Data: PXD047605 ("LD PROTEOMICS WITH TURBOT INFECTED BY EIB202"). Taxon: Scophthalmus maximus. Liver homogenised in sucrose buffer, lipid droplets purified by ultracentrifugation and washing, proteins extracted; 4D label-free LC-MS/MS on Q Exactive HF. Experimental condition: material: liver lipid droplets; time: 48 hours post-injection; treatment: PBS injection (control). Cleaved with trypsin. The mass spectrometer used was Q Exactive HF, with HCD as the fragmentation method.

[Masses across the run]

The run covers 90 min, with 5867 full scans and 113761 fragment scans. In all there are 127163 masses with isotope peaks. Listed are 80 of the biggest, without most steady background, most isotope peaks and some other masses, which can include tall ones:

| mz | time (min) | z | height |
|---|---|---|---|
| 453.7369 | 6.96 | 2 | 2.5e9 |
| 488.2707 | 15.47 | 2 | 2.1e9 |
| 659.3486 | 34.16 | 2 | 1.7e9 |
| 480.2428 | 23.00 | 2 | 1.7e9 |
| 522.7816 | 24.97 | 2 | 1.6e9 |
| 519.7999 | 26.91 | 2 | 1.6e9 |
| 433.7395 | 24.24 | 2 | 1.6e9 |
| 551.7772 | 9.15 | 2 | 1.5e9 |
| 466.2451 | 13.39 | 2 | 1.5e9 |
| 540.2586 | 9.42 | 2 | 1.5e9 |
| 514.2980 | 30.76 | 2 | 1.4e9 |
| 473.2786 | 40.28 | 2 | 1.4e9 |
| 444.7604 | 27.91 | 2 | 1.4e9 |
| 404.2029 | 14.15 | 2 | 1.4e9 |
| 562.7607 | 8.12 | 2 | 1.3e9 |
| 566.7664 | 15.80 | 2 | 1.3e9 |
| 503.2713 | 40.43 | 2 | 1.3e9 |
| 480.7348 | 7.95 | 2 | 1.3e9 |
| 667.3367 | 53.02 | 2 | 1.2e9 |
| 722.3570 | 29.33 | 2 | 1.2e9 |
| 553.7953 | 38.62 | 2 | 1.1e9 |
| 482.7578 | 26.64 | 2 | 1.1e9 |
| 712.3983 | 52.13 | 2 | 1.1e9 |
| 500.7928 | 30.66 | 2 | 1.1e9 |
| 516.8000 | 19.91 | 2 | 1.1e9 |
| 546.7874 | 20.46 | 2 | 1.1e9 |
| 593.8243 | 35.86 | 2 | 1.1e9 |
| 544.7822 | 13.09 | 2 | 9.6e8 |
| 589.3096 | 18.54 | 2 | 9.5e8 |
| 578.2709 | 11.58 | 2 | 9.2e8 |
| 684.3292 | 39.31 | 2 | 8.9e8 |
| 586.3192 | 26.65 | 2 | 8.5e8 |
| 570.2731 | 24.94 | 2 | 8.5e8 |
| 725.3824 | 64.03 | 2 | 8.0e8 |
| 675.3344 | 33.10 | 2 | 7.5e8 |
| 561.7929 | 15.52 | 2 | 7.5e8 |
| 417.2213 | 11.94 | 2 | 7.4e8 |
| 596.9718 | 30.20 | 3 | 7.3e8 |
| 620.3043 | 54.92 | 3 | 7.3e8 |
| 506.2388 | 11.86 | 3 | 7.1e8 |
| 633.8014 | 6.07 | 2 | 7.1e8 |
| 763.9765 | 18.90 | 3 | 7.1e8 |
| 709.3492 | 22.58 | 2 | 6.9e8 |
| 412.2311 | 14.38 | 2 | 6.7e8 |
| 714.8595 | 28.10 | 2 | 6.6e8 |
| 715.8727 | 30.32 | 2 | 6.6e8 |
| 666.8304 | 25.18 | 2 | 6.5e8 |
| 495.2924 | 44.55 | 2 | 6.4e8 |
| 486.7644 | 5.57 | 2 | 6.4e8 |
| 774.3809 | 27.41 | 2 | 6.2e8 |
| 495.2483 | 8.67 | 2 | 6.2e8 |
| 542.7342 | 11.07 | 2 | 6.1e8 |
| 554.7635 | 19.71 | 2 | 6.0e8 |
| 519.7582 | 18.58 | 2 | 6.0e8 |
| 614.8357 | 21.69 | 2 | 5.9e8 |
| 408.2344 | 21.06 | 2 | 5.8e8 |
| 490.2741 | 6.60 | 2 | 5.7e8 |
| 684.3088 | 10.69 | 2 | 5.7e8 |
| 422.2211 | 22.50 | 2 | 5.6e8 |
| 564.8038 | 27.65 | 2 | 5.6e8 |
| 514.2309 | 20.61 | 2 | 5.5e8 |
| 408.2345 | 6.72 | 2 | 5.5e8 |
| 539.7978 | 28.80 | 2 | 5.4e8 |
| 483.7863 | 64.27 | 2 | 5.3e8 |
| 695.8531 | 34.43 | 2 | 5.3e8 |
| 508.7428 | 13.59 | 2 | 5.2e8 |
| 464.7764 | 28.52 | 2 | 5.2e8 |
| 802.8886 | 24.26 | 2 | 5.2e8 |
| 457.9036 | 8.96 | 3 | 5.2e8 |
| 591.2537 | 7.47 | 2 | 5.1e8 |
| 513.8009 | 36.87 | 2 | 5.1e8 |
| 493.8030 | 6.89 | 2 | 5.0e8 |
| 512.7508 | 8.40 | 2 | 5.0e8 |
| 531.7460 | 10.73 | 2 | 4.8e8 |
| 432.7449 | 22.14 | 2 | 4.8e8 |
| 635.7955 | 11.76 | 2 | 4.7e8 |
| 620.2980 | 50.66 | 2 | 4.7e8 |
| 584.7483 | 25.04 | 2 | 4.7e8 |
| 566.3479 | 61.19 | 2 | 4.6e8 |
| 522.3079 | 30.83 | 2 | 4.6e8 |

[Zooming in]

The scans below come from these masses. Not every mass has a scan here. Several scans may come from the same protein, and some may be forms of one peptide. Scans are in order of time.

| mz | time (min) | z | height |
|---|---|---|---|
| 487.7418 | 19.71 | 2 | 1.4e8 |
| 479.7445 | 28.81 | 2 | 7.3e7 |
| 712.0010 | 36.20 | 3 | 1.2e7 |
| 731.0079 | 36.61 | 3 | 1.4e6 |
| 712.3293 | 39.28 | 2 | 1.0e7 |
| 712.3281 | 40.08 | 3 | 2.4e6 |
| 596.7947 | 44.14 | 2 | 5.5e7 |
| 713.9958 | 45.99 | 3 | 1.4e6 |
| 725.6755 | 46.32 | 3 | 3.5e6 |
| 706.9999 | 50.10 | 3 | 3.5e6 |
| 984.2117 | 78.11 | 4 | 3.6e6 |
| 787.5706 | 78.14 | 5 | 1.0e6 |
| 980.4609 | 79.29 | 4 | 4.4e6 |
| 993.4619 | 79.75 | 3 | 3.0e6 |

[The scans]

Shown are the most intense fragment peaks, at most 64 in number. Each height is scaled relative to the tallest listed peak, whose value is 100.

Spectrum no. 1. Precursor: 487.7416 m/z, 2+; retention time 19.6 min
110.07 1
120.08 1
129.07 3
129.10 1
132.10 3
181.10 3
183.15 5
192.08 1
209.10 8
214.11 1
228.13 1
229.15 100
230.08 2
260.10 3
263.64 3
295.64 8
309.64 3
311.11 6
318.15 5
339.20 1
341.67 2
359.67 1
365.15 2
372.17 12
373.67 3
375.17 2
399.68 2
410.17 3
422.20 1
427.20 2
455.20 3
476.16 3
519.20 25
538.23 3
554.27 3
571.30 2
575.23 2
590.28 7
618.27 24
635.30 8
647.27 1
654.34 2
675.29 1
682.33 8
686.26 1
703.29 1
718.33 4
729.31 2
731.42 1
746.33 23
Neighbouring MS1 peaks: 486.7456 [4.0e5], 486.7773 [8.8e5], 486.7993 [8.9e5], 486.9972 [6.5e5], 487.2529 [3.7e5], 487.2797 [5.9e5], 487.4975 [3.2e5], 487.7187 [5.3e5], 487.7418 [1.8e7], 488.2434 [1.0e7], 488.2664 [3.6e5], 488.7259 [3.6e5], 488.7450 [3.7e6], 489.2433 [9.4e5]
Fragment assignments: y2 (229.15), b4 (519.20), b5 (618.27), b6 (746.33), b3 (372.17), b2 (209.10), b6-64 (682.33), a5 (590.28), int YM(+15.99) (311.11), a6 (718.33), b5-64 (554.27), int YM(+15.99)V (410.17), b6^2 (373.67), b5^2 (309.64), b4^2 (260.10), y1 (132.10), int YM(+15.99)VQ (538.23), b4-64 (455.20), b6-17^2 (365.15), b6-17 (729.31), int M(+15.99)VQ (375.17), immonium H (110.07), y3-18 (339.20), int VQ (228.13), b7^2 (422.20)
Assignment: AHYM(+15.99)VQPL
Confidence: 0.99

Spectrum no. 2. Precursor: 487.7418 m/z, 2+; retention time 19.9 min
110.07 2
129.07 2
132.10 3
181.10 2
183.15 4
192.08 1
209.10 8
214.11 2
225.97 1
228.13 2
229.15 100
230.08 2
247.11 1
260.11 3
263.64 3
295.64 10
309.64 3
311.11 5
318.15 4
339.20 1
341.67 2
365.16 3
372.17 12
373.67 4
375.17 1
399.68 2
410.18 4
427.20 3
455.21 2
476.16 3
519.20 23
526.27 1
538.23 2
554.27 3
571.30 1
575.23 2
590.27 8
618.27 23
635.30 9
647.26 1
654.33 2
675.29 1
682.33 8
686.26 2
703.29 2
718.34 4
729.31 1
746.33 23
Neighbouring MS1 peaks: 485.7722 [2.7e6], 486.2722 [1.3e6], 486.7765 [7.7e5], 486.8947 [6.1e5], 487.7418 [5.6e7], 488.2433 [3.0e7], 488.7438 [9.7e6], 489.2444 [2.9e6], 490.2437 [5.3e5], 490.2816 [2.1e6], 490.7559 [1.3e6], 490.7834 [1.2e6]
The same precursor as scan 1 and at about the same time. Recurring here: that scan's b4, b4^2, b5, b5^2, b6, b6^2, y1 and y2.
Fragment assignments: y2 (229.15), b6 (746.33), b4 (519.20), b5 (618.27), b3 (372.17), b2 (209.10), b6-64 (682.33), a5 (590.27), int YM(+15.99) (311.11), b6^2 (373.67), int YM(+15.99)V (410.18), y1 (132.10), b4^2 (260.11), b5-64 (554.27), b6-17^2 (365.16), b5^2 (309.64), int YM(+15.99)VQ (538.23), b4-64 (455.21), int VQ (228.13), immonium H (110.07), y3-18 (339.20), b6-17 (729.31), int M(+15.99)VQ (375.17), int M(+15.99)V (247.11)
Assignment: AHYM(+15.99)VQPL
Confidence: 0.99

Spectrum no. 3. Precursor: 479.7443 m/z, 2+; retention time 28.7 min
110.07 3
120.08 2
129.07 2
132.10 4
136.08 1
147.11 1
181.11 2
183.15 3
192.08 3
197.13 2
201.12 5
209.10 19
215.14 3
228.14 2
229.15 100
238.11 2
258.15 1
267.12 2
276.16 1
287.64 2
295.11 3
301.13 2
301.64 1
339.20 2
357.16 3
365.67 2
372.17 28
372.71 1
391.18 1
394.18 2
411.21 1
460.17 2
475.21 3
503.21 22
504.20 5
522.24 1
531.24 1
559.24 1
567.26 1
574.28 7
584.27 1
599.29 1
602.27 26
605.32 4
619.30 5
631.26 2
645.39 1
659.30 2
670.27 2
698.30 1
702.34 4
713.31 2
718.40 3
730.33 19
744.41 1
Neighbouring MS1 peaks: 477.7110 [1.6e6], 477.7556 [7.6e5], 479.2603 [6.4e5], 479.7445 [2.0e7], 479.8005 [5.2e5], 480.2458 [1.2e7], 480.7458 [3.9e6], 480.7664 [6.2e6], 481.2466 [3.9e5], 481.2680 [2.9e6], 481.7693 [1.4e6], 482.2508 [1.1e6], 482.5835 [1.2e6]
Relative to scan 1, the neutral mass is about 15.99 Da lighter. Recurring here: scan 1's b2, b3, y1 and y2. Moved by the same mass, divided by the ion's charge: scan 1's b4 to 503.21, b5 to 602.27, b5^2 to 301.64, b6 to 730.33, b6^2 to 365.67.
Fragment assignments: y2 (229.15), b3 (372.17), b5 (602.27), b4 (503.21), b2 (209.10), b6 (730.33), a5 (574.28), y1 (132.10), a6 (702.34), int YM (295.11), immonium H (110.07), b6-17^2 (357.16), a4 (475.21), b6-17 (713.31), y3-18 (339.20), int YMV (394.18), int HY (301.13), int YM-28 (267.12), int VQ (228.14), b6^2 (365.67), a2 (181.11), b5^2 (301.64), int YMVQ (522.24), int HYMV (531.24), immonium Y (136.08), b5-18 (584.27)
Assignment: AHYMVQPL
Confidence: 0.99

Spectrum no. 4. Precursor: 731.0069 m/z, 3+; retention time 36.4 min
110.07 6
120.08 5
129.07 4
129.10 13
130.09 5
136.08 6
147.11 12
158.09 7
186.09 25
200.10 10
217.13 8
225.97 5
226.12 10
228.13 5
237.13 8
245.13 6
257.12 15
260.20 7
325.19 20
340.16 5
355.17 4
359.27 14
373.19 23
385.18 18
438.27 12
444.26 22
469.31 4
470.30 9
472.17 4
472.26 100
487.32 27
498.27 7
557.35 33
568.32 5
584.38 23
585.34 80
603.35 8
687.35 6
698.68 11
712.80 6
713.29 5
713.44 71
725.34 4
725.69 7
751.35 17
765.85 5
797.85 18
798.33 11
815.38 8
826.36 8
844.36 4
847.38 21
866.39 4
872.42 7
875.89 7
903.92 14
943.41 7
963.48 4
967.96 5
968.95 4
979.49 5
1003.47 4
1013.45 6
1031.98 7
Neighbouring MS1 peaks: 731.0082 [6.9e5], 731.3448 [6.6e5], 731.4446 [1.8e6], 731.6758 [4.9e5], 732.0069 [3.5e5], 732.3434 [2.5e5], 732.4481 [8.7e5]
Fragment assignments: b2 (186.09), y14^2 (847.38), y13^2 (797.85), b4 (385.18), y6 (751.35), b3 (257.12), y15^2 (903.92), y1-18 (129.10), y1 (147.11), y14-64^2 (815.38), b5 (498.27), a2 (158.09), y18^2 (1031.98), y4-18^2 (245.13), y6-64 (687.35), y8 (1013.45), immonium H (110.07), y11^2 (712.80), immonium F (120.08), y16^2 (967.96), y1-17 (130.09), y17^2 (1003.47), p-17^3 (725.34), b1 (129.07)
Assignment: (+57.02)-AGAQIVGINC(+57.02)HFDPM(+15.99)TC(+57.02)VK
Confidence: 0.85

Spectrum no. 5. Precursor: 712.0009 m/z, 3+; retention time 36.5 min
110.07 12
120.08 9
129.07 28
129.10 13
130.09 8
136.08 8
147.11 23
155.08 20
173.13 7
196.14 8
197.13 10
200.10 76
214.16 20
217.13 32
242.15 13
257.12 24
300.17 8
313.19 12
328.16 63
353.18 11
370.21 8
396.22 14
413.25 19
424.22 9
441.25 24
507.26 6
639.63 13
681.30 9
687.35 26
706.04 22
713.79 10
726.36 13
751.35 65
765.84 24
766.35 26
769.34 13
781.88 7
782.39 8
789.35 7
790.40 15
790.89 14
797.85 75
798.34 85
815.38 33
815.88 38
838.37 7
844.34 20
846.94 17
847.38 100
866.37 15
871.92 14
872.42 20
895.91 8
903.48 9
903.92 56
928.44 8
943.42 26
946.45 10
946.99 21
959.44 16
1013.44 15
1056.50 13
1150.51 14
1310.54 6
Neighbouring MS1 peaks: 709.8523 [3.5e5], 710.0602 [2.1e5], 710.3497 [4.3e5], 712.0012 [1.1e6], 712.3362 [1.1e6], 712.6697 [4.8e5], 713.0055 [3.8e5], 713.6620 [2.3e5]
Against scan 4, this peptide measures about 57.02 Da lighter. The peaks in common include scan 4's y1, y6, y8, y13^2, y14^2 and y15^2. Moved by the same mass: that scan's b2 to 129.07, b3 to 200.10, b4 to 328.16, b5 to 441.25.
Fragment assignments: y14^2 (847.38), y13^2 13C (798.34), b3 (200.10), y13^2 (797.85), y6 (751.35), b4 (328.16), y15^2 (903.92), y14-64^2 13C (815.88), y14-64^2 (815.38), b2 (129.07), y13-64^2 13C (766.35), y6-64 (687.35), y13-64^2 (765.84), int GAQ (257.12), b5 (441.25), y1 (147.11), int QI-28 (214.16), y15-64^2 13C (872.42), a5 (413.25), y16-17^2 (959.44), y8 (1013.44), y7 (866.37), y15-64^2 (871.92), y9 (1150.51), int QI (242.15), y1-18 (129.10), y12^2 (769.34), int AQI (313.19), immonium H (110.07), immonium F (120.08), b5-17 (424.22), a4 (300.17), int GAQI (370.21), y1-17 (130.09), y14-18^2 (838.37), y10 (1310.54), y4 (507.26)
Assignment: AGAQIVGINC(+57.02)HFDPM(+15.99)TC(+57.02)VK
Confidence: 0.99

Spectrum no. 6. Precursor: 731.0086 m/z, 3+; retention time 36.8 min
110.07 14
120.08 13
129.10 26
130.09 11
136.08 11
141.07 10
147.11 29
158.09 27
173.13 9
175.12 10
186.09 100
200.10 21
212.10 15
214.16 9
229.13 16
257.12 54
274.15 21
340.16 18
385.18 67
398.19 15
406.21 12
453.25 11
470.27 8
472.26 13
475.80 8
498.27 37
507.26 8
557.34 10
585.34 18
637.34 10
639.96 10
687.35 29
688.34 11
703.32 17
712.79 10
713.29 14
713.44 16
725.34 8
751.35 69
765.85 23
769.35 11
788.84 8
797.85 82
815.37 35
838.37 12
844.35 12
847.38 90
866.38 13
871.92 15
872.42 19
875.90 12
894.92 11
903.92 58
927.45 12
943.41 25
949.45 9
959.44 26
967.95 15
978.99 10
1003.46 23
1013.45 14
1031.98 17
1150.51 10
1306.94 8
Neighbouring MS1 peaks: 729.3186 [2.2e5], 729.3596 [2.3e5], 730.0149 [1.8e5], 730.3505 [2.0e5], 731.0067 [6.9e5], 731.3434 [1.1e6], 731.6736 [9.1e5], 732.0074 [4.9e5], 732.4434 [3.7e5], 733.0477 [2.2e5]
Same precursor as scan 4 and at about the same time. The peaks in common include that scan's y8, y11^2, y13^2, y14^2, y15^2, y16^2, y17^2 and y18^2.
Fragment assignments: b2 (186.09), y14^2 (847.38), y13^2 (797.85), y6 (751.35), b4 (385.18), y15^2 (903.92), b3 (257.12), b5 (498.27), y1 (147.11), y6-64 (687.35), a2 (158.09), y1-18 (129.10), y16-17^2 (959.44), y13-64^2 (765.85), y17^2 (1003.46), int AQ (200.10), y15-64^2 13C (872.42), y18^2 (1031.98), a3 (229.13), y16^2 (967.95), y15-64^2 (871.92), immonium H (110.07), y8 (1013.45), y11^2 13C (713.29), y7 (866.38), immonium F (120.08), y14-18^2 (838.37), y3 (406.21), y15-18^2 (894.92), y1-17 (130.09), y12^2 (769.35), y11^2 (712.79), y9 (1150.51), b7-17 (637.34), y8-64 (949.45), y13-18^2 (788.84), p-17^3 (725.34), y4 (507.26)
Assignment: (+57.02)-AGAQIVGINC(+57.02)HFDPM(+15.99)TC(+57.02)VK
Confidence: 0.85

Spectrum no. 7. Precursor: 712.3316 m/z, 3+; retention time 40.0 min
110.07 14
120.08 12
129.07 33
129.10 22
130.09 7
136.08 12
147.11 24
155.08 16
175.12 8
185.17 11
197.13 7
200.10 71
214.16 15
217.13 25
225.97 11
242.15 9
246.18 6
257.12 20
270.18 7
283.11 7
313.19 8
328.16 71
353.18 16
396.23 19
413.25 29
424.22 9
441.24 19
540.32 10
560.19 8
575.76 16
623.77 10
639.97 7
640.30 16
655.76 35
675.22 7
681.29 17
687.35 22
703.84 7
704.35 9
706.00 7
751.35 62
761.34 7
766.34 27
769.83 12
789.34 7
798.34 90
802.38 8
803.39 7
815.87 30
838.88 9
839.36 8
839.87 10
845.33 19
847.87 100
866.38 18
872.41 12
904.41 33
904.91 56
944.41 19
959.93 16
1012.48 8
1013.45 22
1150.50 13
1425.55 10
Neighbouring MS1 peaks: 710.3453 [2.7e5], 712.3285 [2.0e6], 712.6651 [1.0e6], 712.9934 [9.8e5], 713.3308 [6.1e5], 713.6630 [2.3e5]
Compared with scan 5, this peptide measures about 0.99 Da heavier. The peaks in common include that scan's b3, b4, b5, y1, y6, y7, y8 and y9. Shifted by that mass, divided by the ion's charge: scan 5's y12^2 to 769.83, y13^2 to 798.34, y14^2 to 847.87, y15^2 to 904.41.
Fragment assignments: y14^2 (847.87), y13^2 (798.34), b3 (200.10), b4 (328.16), y6 (751.35), y15^2 13C (904.91), y10^2 (655.76), y15^2 (904.41), b2 (129.07), y14-64^2 (815.87), a5 (413.25), y13-64^2 (766.34), y1 (147.11), y8 (1013.45), y6-64 (687.35), y1-18 (129.10), int GAQ (257.12), b5 (441.24), y7 (866.38), y9^2 (575.76), y16-17^2 (959.93), int QI-28 (214.16), immonium H (110.07), y9 (1150.50), immonium F (120.08), y15-64^2 (872.41), y12^2 (769.83), y10-64^2 (623.77), b6 (540.32), y11 (1425.55), y14-17^2 13C (839.87), y14-18^2 (838.88), int QI (242.15), b5-17 (424.22), y7-64 (802.38), int AQI (313.19), y14-17^2 (839.36), y1-17 (130.09), int IVG (270.18), y13-18^2 (789.34), y2 (246.18)
Assignment: AGAQIVGIN(+0.98)C(+57.02)HFDPM(+15.99)TC(+57.02)VK
Confidence: 0.95

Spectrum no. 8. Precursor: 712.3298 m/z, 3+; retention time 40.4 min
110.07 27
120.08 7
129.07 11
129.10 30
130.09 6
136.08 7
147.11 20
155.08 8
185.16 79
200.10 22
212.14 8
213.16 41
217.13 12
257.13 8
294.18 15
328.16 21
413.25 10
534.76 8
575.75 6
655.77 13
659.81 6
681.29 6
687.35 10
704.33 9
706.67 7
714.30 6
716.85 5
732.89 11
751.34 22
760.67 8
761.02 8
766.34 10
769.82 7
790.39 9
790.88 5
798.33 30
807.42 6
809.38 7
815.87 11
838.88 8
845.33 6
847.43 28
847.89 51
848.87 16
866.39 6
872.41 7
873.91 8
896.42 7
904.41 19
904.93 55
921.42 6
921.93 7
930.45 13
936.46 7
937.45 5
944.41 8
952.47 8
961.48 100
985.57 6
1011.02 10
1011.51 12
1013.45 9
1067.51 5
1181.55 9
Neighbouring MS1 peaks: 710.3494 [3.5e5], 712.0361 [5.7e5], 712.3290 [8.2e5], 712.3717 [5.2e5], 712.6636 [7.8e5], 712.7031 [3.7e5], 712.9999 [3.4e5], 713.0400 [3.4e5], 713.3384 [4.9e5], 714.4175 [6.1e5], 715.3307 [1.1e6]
Same precursor as scan 7 and at about the same time. The peaks in common include that scan's y7, y8, y9^2, y10^2, y12^2, y13^2, y14^2 and y15^2.
Fragment assignments: y14^2 (847.89), y13^2 (798.33), y1-18 (129.10), immonium H (110.07), b3 (200.10), y6 (751.34), b4 (328.16), y1 (147.11), y15^2 (904.41), y10^2 (655.77), y14-64^2 (815.87), b2 (129.07), y13-64^2 (766.34), y6-64 (687.35), y8 (1013.45), int GAQ (257.13), y14-18^2 (838.88), p-17^3 (706.67), y12^2 (769.82), immonium F (120.08), y7 (866.39), y1-17 (130.09), y9^2 (575.75)
Assignment: AGAQIVGIN(+0.98)C(+57.02)HFDPM(+15.99)TC(+57.02)VK
Confidence: 0.95

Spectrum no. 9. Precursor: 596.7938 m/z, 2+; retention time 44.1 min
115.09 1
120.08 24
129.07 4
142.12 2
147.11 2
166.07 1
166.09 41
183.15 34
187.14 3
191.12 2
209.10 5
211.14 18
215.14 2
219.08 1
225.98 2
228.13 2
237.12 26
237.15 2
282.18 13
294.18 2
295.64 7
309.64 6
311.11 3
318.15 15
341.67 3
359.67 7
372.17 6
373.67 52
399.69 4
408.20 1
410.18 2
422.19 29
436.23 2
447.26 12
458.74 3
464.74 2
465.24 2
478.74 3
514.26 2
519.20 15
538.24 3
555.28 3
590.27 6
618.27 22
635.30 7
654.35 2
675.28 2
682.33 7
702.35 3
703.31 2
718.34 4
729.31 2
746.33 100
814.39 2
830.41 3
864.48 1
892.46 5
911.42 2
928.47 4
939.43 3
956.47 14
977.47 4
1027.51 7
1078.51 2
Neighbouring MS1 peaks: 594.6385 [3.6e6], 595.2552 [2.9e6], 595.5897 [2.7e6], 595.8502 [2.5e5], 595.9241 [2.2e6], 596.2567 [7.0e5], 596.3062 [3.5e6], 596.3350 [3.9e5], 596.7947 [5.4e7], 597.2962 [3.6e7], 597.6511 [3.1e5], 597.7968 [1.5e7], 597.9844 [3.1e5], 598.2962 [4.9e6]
Against scan 2, the neutral mass is about 218.10 Da heavier. Recurring here: that scan's b2, b3, b4, b5, b5^2, b6 and b6^2. Moved by the same mass: that scan's y2 to 447.26 (y4 here).
Fragment assignments: b6 (746.33), b6^2 (373.67), y1 (166.09), int PL-28 (183.15), b7^2 (422.19), y2 (237.12), immonium F (120.08), b5 (618.27), int PL (211.14), b4 (519.20), b8 (956.47), int PLA (282.18), y4 (447.26), b6-64 (682.33), b9 (1027.51), b3 (372.17), a5 (590.27), b5^2 (309.64), b2 (209.10), b8-64 (892.46), a6 (718.34), a8 (928.47), int YM(+15.99)VQ (538.24), int YM(+15.99) (311.11), b8^2 (478.74), b9^2 (514.26), int VQ (228.13), int YM(+15.99)V (410.18)
Assignment: AHYM(+15.99)VQPLAF
Confidence: 0.99

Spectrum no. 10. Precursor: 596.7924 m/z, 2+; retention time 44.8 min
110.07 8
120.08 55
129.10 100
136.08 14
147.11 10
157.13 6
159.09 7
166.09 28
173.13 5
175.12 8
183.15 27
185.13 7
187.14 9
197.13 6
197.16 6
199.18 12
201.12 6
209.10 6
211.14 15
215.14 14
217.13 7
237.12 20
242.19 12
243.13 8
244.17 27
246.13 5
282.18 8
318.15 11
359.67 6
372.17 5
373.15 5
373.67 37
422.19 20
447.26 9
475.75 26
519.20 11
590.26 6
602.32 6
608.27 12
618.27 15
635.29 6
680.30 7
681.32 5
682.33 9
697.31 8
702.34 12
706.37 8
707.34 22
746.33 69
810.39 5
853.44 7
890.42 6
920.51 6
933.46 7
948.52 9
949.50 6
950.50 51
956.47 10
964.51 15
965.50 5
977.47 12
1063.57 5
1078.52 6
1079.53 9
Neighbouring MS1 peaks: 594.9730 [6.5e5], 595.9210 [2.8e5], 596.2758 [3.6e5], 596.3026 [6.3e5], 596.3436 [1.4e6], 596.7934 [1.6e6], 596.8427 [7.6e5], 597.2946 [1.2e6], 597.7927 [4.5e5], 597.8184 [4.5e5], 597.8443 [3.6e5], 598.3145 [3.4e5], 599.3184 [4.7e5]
Same precursor as scan 9. Recurring here: that scan's b5, b6, b6^2, b7^2, b8, y1, y2 and y4.
Fragment assignments: b6 (746.33), immonium F (120.08), b6^2 (373.67), y1 (166.09), b7^2 (422.19), y2 (237.12), b5 (618.27), immonium Y (136.08), b4 (519.20), b8 (956.47), y4 (447.26), b6-64 (682.33), immonium H (110.07), int PLA (282.18), b2 (209.10), b3 (372.17)
Assignment: AHYM(+15.99)VQPLAF
Confidence: 0.99

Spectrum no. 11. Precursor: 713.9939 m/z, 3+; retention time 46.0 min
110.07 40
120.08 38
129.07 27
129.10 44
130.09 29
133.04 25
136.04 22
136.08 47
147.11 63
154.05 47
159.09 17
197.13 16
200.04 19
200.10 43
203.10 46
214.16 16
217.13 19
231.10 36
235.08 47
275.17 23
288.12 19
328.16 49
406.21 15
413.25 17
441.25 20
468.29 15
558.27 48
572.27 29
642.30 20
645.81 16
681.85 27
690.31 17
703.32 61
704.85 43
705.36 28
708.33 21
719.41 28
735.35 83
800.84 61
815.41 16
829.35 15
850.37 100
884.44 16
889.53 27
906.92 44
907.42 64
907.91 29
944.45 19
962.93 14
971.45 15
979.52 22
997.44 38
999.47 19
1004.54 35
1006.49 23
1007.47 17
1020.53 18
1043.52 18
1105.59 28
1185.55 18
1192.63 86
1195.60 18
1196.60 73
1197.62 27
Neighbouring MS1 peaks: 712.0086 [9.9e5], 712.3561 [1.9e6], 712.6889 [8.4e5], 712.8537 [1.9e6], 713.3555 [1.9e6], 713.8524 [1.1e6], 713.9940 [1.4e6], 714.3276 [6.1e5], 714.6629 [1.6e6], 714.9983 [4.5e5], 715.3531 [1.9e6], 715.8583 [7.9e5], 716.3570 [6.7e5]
Fragment assignments: nothing assigned
Assignment: no confident match

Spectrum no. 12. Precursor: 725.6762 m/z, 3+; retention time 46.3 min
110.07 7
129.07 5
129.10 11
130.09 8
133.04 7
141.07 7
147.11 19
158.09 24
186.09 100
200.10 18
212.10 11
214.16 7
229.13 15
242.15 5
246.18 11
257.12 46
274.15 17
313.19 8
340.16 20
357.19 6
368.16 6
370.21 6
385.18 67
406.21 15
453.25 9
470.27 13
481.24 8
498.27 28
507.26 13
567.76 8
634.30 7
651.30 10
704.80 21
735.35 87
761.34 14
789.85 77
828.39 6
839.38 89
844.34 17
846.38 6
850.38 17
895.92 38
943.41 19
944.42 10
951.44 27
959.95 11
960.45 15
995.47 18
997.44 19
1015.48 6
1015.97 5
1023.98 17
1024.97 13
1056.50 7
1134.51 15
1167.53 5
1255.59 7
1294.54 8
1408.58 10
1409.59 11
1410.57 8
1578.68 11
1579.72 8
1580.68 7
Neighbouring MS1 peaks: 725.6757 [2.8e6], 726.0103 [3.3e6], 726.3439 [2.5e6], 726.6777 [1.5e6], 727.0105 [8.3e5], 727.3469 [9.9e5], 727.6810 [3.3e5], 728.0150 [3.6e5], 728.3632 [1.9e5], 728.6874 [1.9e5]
Against scan 4, this peptide measures about 15.99 Da lighter. Shared peaks include scan 4's b1, b2, b3, b4, b5 and y1. Shifted by that mass, divided by the ion's charge: scan 4's y6 to 735.35, y8 to 997.44, y11^2 to 704.80, y13^2 to 789.85, y14^2 to 839.38.
Fragment assignments: b2 (186.09), y14^2 (839.38), y6 (735.35), y13^2 (789.85), b4 (385.18), b3 (257.12), y15^2 (895.92), b5 (498.27), y16-17^2 (951.44), a2 (158.09), y11^2 (704.80), y8 (997.44), y1 (147.11), y17^2 (995.47), int AQ (200.10), y7 (850.38), y18^2 (1023.98), a3 (229.13), y3 (406.21), y9 (1134.51), y16^2 13C (960.45), y12^2 (761.34), a5 (470.27), y4 (507.26), y11 13C (1409.59), y13 (1578.68), y1-18 (129.10), y2 (246.18), y16^2 (959.95), y11 (1408.58), y1-17 (130.09), int AQI (313.19), y10 (1294.54), b5-17 (481.24), y9^2 (567.76), immonium H (110.07), immonium C(cam) (133.04), int QI-28 (214.16), b4-17 (368.16), a4 (357.19), int GAQI (370.21), b1 (129.07), int QI (242.15)
Assignment: (+57.02)-AGAQIVGINC(+57.02)HFDPMTC(+57.02)VK
Confidence: 0.85

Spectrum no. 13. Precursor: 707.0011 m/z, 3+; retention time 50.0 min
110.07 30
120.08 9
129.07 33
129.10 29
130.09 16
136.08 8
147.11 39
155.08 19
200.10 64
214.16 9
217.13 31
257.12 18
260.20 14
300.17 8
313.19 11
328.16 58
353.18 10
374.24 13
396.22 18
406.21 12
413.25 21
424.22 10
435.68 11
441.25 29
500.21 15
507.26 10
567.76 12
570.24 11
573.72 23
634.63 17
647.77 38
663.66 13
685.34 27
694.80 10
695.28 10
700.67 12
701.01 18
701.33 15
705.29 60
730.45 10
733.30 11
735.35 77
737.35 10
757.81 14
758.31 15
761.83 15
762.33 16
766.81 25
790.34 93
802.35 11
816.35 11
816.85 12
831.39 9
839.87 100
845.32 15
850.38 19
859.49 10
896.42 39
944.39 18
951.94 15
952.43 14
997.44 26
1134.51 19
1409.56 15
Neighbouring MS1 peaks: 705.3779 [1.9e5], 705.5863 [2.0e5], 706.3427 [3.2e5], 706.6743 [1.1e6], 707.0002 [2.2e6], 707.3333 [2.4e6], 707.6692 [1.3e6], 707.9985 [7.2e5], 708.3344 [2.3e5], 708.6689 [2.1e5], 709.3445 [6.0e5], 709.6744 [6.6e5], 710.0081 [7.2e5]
Against scan 8, this peptide measures about 15.99 Da lighter. Recurring here: that scan's b2, b3, b4 and y1. Shifted by that mass, divided by the ion's charge: that scan's y6 to 735.35, y8 to 997.44, y9^2 to 567.76, y10^2 to 647.77, y12^2 to 761.83.
Fragment assignments: y14^2 (839.87), y13^2 (790.34), y6 (735.35), b3 (200.10), y11^2 (705.29), b4 (328.16), y1 (147.11), y15^2 (896.42), y10^2 (647.77), b2 (129.07), immonium H (110.07), y1-18 (129.10), b5 (441.25), y8 (997.44), a5 (413.25), y9 (1134.51), y7 (850.38), int GAQ (257.12), y12^2 13C (762.33), y1-17 (130.09), y12^2 (761.83), y16-17^2 (951.94), y11 (1409.56), y9^2 (567.76), y3 (406.21), int AQI (313.19), b5-17 (424.22), y4 (507.26), immonium F (120.08), a4 (300.17)
Assignment: AGAQIVGIN(+0.98)C(+57.02)HFDPMTC(+57.02)VK
Confidence: 0.99

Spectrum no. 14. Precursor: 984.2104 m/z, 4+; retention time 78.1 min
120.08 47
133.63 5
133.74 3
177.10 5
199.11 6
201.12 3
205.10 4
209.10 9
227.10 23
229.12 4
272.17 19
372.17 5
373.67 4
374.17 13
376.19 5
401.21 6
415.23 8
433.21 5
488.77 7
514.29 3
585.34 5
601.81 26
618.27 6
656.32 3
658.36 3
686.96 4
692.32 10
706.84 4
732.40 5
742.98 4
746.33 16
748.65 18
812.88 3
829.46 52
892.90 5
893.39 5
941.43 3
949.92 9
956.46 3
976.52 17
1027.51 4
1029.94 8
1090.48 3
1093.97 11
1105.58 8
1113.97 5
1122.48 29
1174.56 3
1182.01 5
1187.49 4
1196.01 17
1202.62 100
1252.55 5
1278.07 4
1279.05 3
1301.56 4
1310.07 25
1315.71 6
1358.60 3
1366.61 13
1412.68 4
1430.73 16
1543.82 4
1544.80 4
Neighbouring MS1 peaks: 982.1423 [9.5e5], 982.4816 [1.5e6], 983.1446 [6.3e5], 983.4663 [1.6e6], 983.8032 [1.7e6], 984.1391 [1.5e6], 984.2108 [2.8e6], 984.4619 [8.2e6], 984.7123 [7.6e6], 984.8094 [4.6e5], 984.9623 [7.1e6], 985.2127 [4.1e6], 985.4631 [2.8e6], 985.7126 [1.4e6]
Compared with scan 9, this peptide measures about 2741.24 Da heavier. The peaks in common include that scan's b2, b3, b5, b6, b6^2, b8 and b9.
Fragment assignments: y10 (1202.62), y7 (829.46), immonium F (120.08), b19^2 (1122.48), y10^2 (601.81), b22^2 (1310.07), int PE (227.10), y2 (272.17), b19^3 (748.65), y8 (976.52), b20^2 (1196.01), y12 (1430.73), b6 (746.33), b23^2 (1366.61), int PEF (374.17), b18^2 (1093.97), b2 (209.10), b16^2 (949.92), b17^2 (1029.94), y7^2 (415.23), y8^2 (488.77), int TP (199.11), y3 (401.21), b5 (618.27), y11 (1315.71), y6 (732.40), y5 (585.34), int FID (376.19), int GF-28 (177.10), b21^2 (1252.55), b19-17^2 (1113.97), b3 (372.17), b15^2 (892.90), int GFID (433.21), b17^3 (686.96), b12 (1412.68), b20-17^2 (1187.49), b22-17^2 (1301.56), b12^2 (706.84), y13 (1543.82), b9 (1027.51), int ID (229.12), b6^2 (373.67), int GF (205.10), b14^2 (812.88), b11^2 (656.32), y11^2 (658.36), b8 (956.46), int ID-28 (201.12), y4 (514.29)
Assignment: AHYM(+15.99)VQPLAFHTPDC(+57.02)NC(+57.02)QGFIDLPEFPFALEPR
Confidence: 0.99

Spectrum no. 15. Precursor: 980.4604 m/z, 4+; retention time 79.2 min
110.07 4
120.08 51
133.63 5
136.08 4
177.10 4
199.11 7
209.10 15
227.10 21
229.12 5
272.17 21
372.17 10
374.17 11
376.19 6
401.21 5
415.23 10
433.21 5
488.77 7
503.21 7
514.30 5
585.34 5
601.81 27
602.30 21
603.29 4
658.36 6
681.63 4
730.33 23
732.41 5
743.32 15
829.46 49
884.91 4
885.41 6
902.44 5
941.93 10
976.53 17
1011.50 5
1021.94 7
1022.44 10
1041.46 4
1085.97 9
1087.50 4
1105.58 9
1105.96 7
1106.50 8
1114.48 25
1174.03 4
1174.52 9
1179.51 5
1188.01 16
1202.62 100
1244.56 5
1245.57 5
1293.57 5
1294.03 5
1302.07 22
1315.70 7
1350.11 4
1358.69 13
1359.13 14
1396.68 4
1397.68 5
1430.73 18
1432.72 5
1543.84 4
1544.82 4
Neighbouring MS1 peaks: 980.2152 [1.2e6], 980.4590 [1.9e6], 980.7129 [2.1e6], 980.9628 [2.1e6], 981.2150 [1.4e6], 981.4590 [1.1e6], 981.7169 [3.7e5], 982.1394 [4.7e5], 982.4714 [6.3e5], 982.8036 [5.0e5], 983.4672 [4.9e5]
Fragment assignments: y10 (1202.62), immonium F (120.08), y7 (829.46), y10^2 (601.81), b19^2 (1114.48), b6 (730.33), b22^2 (1302.07), y2 (272.17), int PE (227.10), y12 (1430.73), y8 (976.53), b20^2 (1188.01), b19^3 (743.32), b2 (209.10), int PEF (374.17), b3 (372.17), y7^2 (415.23), b16^2 (941.93), b17^2 13C (1022.44), b18^2 (1085.97), y9 (1105.58), y8^2 (488.77), b4 (503.21), y11 (1315.70), int TP (199.11), b17^2 (1021.94), b19-17^2 (1105.96), y11^2 (658.36), b15^2 13C (885.41), int FID (376.19), y3 (401.21), y6 (732.41), b21^2 (1244.56), y5 (585.34), int ID (229.12), int GFID (433.21), b9 (1011.50), b12 13C (1397.68), b20-17^2 (1179.51), y4 (514.30), b12 (1396.68), b15^2 (884.91), b17^3 (681.63), immonium H (110.07), immonium Y (136.08), b23-17^2 (1350.11)
Assignment: AHYMVQPLAFHTPDC(+57.02)NC(+57.02)QGFIDLPEFPFALEPR isolated at M+1
Confidence: 0.99

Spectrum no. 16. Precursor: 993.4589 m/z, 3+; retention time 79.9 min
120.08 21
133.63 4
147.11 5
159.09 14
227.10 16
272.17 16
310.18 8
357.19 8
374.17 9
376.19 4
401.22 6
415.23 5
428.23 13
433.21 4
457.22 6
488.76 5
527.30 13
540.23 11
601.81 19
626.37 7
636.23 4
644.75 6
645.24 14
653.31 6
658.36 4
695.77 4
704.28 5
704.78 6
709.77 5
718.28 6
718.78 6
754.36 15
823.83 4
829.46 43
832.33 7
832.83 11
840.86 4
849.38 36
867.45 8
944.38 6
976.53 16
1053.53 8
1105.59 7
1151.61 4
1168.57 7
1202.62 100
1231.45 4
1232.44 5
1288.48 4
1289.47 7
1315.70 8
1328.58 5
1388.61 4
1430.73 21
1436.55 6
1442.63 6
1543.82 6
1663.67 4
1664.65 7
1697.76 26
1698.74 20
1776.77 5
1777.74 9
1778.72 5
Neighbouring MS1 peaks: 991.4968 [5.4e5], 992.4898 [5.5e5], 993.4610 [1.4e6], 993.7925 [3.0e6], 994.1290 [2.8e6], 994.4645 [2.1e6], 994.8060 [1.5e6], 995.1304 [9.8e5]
Against scan 14, the neutral mass is about 955.46 Da lighter. The peaks in common include scan 14's y8, y8^2, y10, y10^2, y11, y11^2, y12 and y13. Shifted by that mass, divided by the ion's charge: that scan's b12 to 457.22 (b4 here), b19^2 to 644.75 (b11^2 here), b20^2 to 718.28 (b12^2 here), b22^2 to 832.33 (b14^2 here).
Fragment assignments: y10 (1202.62), y7 (829.46), immonium F (120.08), y12 (1430.73), y10^2 (601.81), y2 (272.17), int PE (227.10), y8 (976.53), b14^2 13C (832.83), int PEF (374.17), y11 (1315.70), b14^2 (832.33), y9 (1105.59), b4 (457.22), y13 (1543.82), b12^2 13C (718.78), b12^2 (718.28), y3 (401.22), b11^2 (644.75), y8^2 (488.76), b15 (1776.77), y7^2 (415.23), b12-17^2 (709.77), b14 (1663.67), b11 (1288.48), b11-17^2 (636.23), y11^2 (658.36), int GFID (433.21), b10 (1231.45), int FID (376.19), b14-17^2 (823.83)
Assignment: AFHTPDC(+57.02)NC(+57.02)QGFIDLPEFPFALEPR
Confidence: 0.99

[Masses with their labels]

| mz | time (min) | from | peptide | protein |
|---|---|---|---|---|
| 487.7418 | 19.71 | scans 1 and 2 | AHYM(+15.99)VQPL | Hcy-binding domain-containing protein (A0A6A4SN23) |
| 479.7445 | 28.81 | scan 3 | AHYMVQPL | Hcy-binding domain-containing protein (A0A6A4SN23) |
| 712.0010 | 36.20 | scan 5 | AGAQIVGINC(+57.02)HFDPM(+15.99)TC(+57.02)VK | Hcy-binding domain-containing protein (A0A6A4SN23) |
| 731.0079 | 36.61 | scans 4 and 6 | (+57.02)-AGAQIVGINC(+57.02)HFDPM(+15.99)TC(+57.02)VK | Hcy-binding domain-containing protein (A0A6A4SN23) |
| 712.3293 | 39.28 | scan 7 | AGAQIVGIN(+0.98)C(+57.02)HFDPM(+15.99)TC(+57.02)VK | Hcy-binding domain-containing protein (A0A6A4SN23) |
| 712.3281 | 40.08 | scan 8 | AGAQIVGIN(+0.98)C(+57.02)HFDPM(+15.99)TC(+57.02)VK | Hcy-binding domain-containing protein (A0A6A4SN23) |
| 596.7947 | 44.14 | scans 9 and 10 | AHYM(+15.99)VQPLAF | Hcy-binding domain-containing protein (A0A6A4SN23) |
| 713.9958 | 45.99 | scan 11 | unknown | - |
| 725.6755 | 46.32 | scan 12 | (+57.02)-AGAQIVGINC(+57.02)HFDPMTC(+57.02)VK | Hcy-binding domain-containing protein (A0A6A4SN23) |
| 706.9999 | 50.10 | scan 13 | AGAQIVGIN(+0.98)C(+57.02)HFDPMTC(+57.02)VK | Hcy-binding domain-containing protein (A0A6A4SN23) |
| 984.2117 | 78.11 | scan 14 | AHYM(+15.99)VQPLAFHTPDC(+57.02)NC(+57.02)QGFIDLPEFPFALEPR | Hcy-binding domain-containing protein (A0A6A4SN23) |
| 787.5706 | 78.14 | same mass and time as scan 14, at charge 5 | AHYM(+15.99)VQPLAFHTPDC(+57.02)NC(+57.02)QGFIDLPEFPFALEPR | Hcy-binding domain-containing protein (A0A6A4SN23) |
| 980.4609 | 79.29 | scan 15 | AHYMVQPLAFHTPDC(+57.02)NC(+57.02)QGFIDLPEFPFALEPR isolated at M+1 | Hcy-binding domain-containing protein (A0A6A4SN23) |
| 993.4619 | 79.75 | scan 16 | AFHTPDC(+57.02)NC(+57.02)QGFIDLPEFPFALEPR | Hcy-binding domain-containing protein (A0A6A4SN23) |

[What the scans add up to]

- Scans 1, 2, 3, 4, 5, 6, 7, 8, 9, 10, 12, 13, 14, 15 and 16: 5 peptides of Hcy-binding domain-containing protein (F2P81_014125, A0A6A4SN23). These scans cover residues 242-260 and 276-308 of its 442 residues.